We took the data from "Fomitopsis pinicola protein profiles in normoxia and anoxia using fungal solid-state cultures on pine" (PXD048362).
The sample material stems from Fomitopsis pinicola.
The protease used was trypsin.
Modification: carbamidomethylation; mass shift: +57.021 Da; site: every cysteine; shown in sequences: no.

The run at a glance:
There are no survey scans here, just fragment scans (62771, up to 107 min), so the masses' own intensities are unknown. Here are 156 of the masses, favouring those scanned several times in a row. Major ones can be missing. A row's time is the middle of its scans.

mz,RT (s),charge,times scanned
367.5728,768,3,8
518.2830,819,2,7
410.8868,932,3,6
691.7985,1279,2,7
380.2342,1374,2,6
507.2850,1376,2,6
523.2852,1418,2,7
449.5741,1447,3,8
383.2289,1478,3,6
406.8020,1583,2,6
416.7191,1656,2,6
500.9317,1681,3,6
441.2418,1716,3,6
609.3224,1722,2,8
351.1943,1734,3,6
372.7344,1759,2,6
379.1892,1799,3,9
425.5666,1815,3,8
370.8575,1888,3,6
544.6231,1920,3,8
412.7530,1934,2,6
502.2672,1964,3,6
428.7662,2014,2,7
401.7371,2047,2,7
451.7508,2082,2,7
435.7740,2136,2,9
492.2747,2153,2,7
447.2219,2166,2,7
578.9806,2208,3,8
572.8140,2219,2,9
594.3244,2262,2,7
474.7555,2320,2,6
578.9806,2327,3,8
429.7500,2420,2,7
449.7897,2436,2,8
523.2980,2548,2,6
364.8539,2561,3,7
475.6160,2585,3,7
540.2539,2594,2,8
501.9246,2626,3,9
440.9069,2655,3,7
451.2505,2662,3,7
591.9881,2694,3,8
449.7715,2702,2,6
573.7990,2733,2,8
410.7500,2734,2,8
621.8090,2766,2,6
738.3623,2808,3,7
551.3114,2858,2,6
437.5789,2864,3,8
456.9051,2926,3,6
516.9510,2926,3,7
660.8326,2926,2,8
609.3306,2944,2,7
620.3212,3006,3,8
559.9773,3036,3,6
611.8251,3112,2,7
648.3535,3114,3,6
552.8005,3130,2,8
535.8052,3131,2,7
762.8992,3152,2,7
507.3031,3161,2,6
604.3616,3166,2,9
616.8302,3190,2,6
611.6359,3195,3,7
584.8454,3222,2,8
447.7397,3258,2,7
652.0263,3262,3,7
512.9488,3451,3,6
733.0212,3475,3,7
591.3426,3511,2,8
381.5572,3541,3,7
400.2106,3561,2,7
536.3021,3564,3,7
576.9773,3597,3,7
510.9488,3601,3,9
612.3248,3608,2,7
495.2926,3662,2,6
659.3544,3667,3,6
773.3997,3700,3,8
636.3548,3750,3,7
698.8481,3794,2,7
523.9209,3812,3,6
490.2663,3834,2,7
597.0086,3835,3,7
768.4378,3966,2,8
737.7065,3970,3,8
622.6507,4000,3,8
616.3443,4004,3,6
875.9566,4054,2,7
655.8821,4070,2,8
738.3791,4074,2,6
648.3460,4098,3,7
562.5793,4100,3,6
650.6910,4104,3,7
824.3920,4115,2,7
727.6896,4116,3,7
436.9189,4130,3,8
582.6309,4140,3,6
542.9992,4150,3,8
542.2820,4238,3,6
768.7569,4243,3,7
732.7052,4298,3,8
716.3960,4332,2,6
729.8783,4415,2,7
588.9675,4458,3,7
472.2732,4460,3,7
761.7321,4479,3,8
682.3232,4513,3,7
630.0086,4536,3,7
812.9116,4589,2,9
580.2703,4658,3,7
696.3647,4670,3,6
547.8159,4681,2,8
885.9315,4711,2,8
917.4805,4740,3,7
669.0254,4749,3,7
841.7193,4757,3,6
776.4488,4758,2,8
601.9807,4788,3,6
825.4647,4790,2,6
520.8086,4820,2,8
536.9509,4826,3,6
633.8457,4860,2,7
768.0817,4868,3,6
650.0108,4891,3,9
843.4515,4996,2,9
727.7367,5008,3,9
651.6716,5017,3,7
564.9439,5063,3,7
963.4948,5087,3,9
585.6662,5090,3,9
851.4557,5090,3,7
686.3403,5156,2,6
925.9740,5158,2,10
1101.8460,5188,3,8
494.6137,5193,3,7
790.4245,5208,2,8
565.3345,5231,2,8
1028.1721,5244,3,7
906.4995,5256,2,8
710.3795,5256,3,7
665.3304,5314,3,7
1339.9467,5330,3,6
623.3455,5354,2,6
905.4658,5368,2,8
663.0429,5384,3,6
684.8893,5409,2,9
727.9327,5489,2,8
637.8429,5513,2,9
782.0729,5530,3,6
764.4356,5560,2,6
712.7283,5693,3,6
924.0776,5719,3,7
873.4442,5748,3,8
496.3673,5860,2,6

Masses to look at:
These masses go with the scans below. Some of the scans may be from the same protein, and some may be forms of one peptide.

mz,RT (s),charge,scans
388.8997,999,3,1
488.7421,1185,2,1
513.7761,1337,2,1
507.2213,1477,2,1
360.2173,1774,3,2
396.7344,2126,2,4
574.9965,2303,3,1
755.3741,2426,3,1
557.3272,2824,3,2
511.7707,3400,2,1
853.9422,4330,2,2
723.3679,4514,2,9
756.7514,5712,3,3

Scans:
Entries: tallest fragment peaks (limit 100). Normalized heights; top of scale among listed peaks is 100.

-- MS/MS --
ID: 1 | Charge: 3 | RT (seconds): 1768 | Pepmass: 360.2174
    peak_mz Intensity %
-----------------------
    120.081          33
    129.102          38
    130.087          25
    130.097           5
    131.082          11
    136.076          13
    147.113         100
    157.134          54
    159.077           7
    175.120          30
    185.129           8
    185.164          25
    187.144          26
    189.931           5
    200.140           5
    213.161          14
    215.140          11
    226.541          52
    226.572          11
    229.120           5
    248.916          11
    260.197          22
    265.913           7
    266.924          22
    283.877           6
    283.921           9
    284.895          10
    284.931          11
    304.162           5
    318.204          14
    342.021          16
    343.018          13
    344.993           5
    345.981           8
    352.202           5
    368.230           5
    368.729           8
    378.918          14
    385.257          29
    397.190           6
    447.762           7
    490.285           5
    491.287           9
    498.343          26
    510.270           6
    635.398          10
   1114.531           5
Proposed peptide: AISATHLPLR
Assignment confidence: 99%
Source protein: MPN domain-containing protein (FOMPIDRAFT_1051464, S8DZL4, Fomitopsis schrenkii)
Peak identities: 175.120 is y1; 385.257 is y3; 498.343 is y4; 635.398 is y5; 318.204 is y5(2+); 368.729 is y6(2+); 447.762 is y8(2+); 185.129 is b2; 368.230 is y3-NH3; 157.134 is a2; 352.202 is internal THL

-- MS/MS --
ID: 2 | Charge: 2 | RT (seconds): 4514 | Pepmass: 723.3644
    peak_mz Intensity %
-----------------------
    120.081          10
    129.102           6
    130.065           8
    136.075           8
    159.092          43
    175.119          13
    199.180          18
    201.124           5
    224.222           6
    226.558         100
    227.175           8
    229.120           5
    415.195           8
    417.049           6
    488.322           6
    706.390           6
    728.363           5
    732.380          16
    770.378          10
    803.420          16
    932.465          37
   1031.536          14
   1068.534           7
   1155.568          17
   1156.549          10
Proposed peptide: LDWVEAGLQVCR
Assignment confidence: 99%
Source protein: MPN domain-containing protein (FOMPIDRAFT_1051464, S8DZL4, Fomitopsis schrenkii)
Peak identities: 175.119 is y1; 732.380 is y6; 803.420 is y7; 932.465 is y8; 1031.536 is y9; 229.120 is b2; 415.195 is b3; 201.124 is a2; 159.092 is imm. W

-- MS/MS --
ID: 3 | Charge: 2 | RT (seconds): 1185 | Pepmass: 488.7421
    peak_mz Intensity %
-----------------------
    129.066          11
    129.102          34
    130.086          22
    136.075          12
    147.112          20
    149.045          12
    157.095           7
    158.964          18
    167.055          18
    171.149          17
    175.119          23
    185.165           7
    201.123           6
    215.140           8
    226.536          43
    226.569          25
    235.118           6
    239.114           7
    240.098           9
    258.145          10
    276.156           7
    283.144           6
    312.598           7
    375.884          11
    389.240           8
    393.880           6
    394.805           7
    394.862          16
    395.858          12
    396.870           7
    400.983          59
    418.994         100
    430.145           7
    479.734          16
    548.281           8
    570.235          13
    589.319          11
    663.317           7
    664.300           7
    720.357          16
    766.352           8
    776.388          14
Proposed peptide: QQMAELEK
Assignment confidence: 99%
Source protein: MPN domain-containing protein (FOMPIDRAFT_1051464, S8DZL4, Fomitopsis schrenkii)
Peak identities: 147.112 is y1; 276.156 is y2; 389.240 is y3; 589.319 is y5; 720.357 is y6; 129.102 is y1-H2O; 130.086 is y1-NH3; 258.145 is y2-H2O; 239.114 is b2-H2O; 240.098 is b2-NH3; 570.235 is b5-H2O; 479.734 is precursor-H2O(2+)

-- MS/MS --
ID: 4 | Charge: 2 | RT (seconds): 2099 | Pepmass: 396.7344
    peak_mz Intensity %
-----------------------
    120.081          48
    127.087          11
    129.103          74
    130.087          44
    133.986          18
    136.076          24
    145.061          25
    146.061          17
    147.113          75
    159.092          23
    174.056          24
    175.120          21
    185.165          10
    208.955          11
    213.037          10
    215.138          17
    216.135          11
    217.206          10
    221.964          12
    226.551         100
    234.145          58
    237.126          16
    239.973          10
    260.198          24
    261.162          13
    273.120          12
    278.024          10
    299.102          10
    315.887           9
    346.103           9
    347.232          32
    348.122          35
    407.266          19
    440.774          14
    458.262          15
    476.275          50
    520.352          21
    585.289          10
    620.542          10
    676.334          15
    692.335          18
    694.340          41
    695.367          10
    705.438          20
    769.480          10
Proposed peptide: SGQLFLK
Assignment confidence: 99%
Source protein: MPN domain-containing protein (FOMPIDRAFT_1051464, S8DZL4, Fomitopsis schrenkii)
Peak identities: 147.113 is y1; 260.198 is y2; 407.266 is y3; 520.352 is y4; 705.438 is y6; 145.061 is b2; 273.120 is b3; 129.103 is y1-H2O; 130.087 is y1-NH3; 120.081 is imm. F

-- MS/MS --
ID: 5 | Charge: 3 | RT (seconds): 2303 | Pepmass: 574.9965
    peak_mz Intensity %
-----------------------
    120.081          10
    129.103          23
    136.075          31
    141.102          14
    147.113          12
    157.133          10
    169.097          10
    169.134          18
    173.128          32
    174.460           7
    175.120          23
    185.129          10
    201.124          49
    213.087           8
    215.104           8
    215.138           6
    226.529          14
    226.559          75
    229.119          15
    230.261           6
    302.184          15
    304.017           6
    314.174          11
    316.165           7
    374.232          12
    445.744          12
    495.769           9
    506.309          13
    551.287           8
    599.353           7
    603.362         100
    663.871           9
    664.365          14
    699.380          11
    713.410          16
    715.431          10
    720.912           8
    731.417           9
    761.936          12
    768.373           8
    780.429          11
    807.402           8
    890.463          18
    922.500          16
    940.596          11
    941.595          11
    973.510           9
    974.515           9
Proposed peptide: SLPVEEQPKQVIVTR
Assignment confidence: 90%
Source protein: MPN domain-containing protein (FOMPIDRAFT_1051464, S8DZL4, Fomitopsis schrenkii)
Peak identities: 175.120 is y1; 940.596 is y8; 599.353 is y10(2+); 663.871 is y11(2+); 713.410 is y12(2+); 761.936 is y13(2+); 201.124 is b2; 495.769 is b9-H2O(2+); 173.128 is a2; 941.595 is y8 M+1

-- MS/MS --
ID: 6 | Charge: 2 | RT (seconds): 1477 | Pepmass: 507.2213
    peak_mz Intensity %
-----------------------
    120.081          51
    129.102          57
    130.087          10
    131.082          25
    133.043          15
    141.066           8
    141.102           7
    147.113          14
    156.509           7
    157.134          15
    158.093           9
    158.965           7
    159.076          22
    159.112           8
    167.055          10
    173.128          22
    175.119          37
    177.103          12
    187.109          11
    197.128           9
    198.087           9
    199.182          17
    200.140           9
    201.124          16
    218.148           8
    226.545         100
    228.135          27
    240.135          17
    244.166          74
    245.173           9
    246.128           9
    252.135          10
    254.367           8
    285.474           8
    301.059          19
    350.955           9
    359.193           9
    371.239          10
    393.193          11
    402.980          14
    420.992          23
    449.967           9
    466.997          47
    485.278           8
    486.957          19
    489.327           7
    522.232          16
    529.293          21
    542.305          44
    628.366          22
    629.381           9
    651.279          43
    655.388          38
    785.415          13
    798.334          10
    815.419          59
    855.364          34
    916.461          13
Proposed peptide: ASGFEESMR
Assignment confidence: 99%
Source protein: MPN domain-containing protein (FOMPIDRAFT_1051464, S8DZL4, Fomitopsis schrenkii)
Peak identities: 175.119 is y1; 393.193 is y3; 522.232 is y4; 651.279 is y5; 798.334 is y6; 855.364 is y7; 159.076 is b2; 158.093 is y1-NH3; 141.066 is b2-H2O; 198.087 is b3-H2O; 131.082 is a2; 120.081 is imm. F

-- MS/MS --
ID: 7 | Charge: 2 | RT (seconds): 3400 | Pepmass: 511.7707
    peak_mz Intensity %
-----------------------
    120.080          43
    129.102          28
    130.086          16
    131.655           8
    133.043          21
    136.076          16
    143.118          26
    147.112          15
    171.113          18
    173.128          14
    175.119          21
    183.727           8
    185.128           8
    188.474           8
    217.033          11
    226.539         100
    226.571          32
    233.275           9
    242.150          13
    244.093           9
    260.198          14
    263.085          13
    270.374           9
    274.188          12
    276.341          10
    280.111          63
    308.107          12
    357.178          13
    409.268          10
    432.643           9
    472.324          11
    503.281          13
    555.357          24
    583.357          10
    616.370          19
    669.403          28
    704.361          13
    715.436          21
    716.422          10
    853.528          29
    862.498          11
Proposed peptide: CFVLNELK
Assignment confidence: 99%
Source protein: MPN domain-containing protein (FOMPIDRAFT_1051464, S8DZL4, Fomitopsis schrenkii)
Peak identities: 147.112 is y1; 260.198 is y2; 503.281 is y4; 616.370 is y5; 715.436 is y6; 862.498 is y7; 308.107 is b2; 129.102 is y1-H2O; 130.086 is y1-NH3; 133.043 is a1; 280.111 is a2; 357.178 is internal LNE; 120.080 is imm. F

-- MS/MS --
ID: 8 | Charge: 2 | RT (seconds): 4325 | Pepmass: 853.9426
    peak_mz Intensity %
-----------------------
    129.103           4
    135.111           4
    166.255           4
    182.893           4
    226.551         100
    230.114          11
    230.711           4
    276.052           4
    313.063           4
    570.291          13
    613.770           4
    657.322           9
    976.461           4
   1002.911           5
Proposed peptide: TQVAAFLYGVSPPDNK
Assignment confidence: 90%
Source protein: MPN domain-containing protein (FOMPIDRAFT_1051464, S8DZL4, Fomitopsis schrenkii)
Peak identities: 570.291 is y5; 657.322 is y6; 976.461 is y9; 230.114 is b2; 129.103 is y1-H2O

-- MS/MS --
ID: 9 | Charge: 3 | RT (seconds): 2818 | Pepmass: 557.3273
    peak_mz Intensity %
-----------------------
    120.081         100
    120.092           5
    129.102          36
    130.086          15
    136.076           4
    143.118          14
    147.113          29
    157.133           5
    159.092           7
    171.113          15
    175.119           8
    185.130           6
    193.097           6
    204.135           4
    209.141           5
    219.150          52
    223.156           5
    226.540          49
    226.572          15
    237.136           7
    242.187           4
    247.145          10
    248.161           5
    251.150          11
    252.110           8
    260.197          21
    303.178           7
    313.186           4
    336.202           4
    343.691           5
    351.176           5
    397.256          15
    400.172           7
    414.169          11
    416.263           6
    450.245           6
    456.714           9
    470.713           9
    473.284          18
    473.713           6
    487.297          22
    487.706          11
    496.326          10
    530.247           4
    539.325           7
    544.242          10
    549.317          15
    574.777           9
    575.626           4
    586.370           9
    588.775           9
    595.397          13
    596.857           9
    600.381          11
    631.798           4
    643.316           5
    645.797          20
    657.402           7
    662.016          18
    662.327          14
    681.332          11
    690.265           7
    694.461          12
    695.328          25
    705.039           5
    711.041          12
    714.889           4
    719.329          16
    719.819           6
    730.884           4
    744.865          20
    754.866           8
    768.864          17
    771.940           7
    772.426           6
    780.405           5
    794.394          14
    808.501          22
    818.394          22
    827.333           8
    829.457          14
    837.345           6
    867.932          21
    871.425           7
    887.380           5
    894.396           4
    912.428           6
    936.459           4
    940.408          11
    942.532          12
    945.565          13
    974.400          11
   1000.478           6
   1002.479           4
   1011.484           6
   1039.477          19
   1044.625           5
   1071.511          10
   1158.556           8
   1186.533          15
Proposed peptide: unknown
Several fragments fit a peptide of similar m/z: AVLGDAGIIQR, 2+, precursor 556.82. Ions: 171.113 is b2; 175.119 is y1; 303.178 is y2; 416.263 is y3; 586.370 is y5; 657.402 is y6; 772.426 is y7; 829.457 is y8; 942.532 is y9

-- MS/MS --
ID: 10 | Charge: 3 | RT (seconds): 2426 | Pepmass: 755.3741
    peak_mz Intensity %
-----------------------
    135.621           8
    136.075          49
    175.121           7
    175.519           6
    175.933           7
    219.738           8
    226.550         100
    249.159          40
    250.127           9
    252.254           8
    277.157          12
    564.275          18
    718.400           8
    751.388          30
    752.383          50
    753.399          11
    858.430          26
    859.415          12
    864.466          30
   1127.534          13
Proposed peptide: YLSANPDPTNNNVIGYNNKR
Assignment confidence: 90%
Source protein: MPN domain-containing protein (FOMPIDRAFT_1051464, S8DZL4, Fomitopsis schrenkii)
Peak identities: 175.121 is y1; 751.388 is y6; 864.466 is y7; 752.383 is y13(2+); 858.430 is y15(2+); 277.157 is b2; 249.159 is a2; 136.075 is imm. Y

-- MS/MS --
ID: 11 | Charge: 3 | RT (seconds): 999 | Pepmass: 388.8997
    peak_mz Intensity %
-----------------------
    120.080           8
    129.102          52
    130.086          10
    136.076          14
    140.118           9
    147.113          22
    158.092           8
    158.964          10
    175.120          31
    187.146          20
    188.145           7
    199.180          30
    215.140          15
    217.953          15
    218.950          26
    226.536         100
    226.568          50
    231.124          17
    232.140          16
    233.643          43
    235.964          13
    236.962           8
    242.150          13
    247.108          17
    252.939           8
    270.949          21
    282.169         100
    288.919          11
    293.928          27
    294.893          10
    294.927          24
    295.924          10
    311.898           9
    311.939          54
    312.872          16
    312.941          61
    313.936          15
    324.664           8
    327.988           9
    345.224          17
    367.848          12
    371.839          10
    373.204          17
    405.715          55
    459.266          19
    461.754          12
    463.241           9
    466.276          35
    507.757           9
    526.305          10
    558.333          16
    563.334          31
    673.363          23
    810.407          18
Proposed peptide: LIKHDVNLGR
Assignment confidence: 99%
Source protein: MPN domain-containing protein (FOMPIDRAFT_1051464, S8DZL4, Fomitopsis schrenkii)
Peak identities: 175.120 is y1; 232.140 is y2; 345.224 is y3; 459.266 is y4; 558.333 is y5; 673.363 is y6; 810.407 is y7; 405.715 is y7(2+); 526.305 is y9(2+); 158.092 is y1-NH3; 199.180 is a2

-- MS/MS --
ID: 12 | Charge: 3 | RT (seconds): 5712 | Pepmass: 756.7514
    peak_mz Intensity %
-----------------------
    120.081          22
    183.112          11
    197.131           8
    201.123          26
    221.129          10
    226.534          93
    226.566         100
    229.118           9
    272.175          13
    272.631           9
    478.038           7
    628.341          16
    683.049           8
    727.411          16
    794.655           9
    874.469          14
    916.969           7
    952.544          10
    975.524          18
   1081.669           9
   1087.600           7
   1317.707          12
Proposed peptide: EVPVLYHITGAITFVNEIPR
Assignment confidence: 90%
Source protein: MPN domain-containing protein (FOMPIDRAFT_1051464, S8DZL4, Fomitopsis schrenkii)
Peak identities: 272.175 is y2; 628.341 is y5; 727.411 is y6; 874.469 is y7; 975.524 is y8; 1317.707 is y12; 229.118 is b2; 201.123 is a2; 120.081 is imm. F

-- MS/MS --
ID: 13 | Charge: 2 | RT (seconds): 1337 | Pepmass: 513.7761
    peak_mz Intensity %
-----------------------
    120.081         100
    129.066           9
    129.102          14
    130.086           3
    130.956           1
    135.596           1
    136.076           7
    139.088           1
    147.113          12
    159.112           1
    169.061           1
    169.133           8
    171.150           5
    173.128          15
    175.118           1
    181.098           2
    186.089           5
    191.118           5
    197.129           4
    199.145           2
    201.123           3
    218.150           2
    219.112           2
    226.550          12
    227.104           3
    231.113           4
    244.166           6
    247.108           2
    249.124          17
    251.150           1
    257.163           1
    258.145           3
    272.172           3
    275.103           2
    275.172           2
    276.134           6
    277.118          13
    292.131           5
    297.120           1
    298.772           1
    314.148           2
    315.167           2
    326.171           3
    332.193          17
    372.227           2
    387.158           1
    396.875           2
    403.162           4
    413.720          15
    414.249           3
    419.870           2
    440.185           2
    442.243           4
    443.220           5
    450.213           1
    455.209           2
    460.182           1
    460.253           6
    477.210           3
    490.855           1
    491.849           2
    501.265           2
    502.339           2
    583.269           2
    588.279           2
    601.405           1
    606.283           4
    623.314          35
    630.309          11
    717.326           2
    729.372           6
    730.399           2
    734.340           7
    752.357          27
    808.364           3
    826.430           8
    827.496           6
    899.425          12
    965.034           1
Against scan 5, this peptide measures about 696.43 Da lighter. Shared peaks include that scan's b2. Shifted by that mass, divided by the ion's charge: that scan's y8 to 244.166 (y2 here), y13(2+) to 413.720 (y7(2+) here).
Proposed peptide: SLPVEEQPK
Assignment confidence: 99%
Source protein: MPN domain-containing protein (FOMPIDRAFT_1051464, S8DZL4, Fomitopsis schrenkii)
Peak identities: 147.113 is y1; 244.166 is y2; 372.227 is y3; 501.265 is y4; 630.309 is y5; 729.372 is y6; 826.430 is y7; 413.720 is y7(2+); 201.123 is b2; 129.102 is y1-H2O; 130.086 is y1-NH3; 173.128 is a2
Probably co-isolated: GAFEYQGQK, 2+, precursor 514.25. Ions: 129.066 is b2; 275.172 is y2; 276.134 is b3; 332.193 is y3; 460.253 is y4; 623.314 is y5; 752.357 is y6; 899.425 is y7

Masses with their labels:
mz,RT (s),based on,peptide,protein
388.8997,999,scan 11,LIKHDVNLGR,MPN domain-containing protein (S8DZL4)
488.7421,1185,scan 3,QQMAELEK,MPN domain-containing protein (S8DZL4)
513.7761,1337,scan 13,SLPVEEQPK,MPN domain-containing protein (S8DZL4)
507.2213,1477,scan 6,ASGFEESMR,MPN domain-containing protein (S8DZL4)
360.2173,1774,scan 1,AISATHLPLR,MPN domain-containing protein (S8DZL4)
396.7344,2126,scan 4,SGQLFLK,MPN domain-containing protein (S8DZL4)
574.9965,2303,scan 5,SLPVEEQPKQVIVTR,MPN domain-containing protein (S8DZL4)
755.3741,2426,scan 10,YLSANPDPTNNNVIGYNNKR,MPN domain-containing protein (S8DZL4)
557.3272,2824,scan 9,no label,-
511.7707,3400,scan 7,CFVLNELK,MPN domain-containing protein (S8DZL4)
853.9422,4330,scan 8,TQVAAFLYGVSPPDNK,MPN domain-containing protein (S8DZL4)
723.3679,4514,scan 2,LDWVEAGLQVCR,MPN domain-containing protein (S8DZL4)
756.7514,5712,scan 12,EVPVLYHITGAITFVNEIPR,MPN domain-containing protein (S8DZL4)

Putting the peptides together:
- Scans 1, 2, 3, 4, 5, 6, 7, 8, 10, 11, 12 and 13: 12 peptides of MPN domain-containing protein (FOMPIDRAFT_1051464, S8DZL4, Fomitopsis schrenkii). These scans cover residues 120-139, 468-475, 502-513, 1114-1133, 1143-1152, 1508-1516, 1816-1822, 1853-1867, 2026-2033, 2079-2088 and 2126-2141 of its 2339 residues.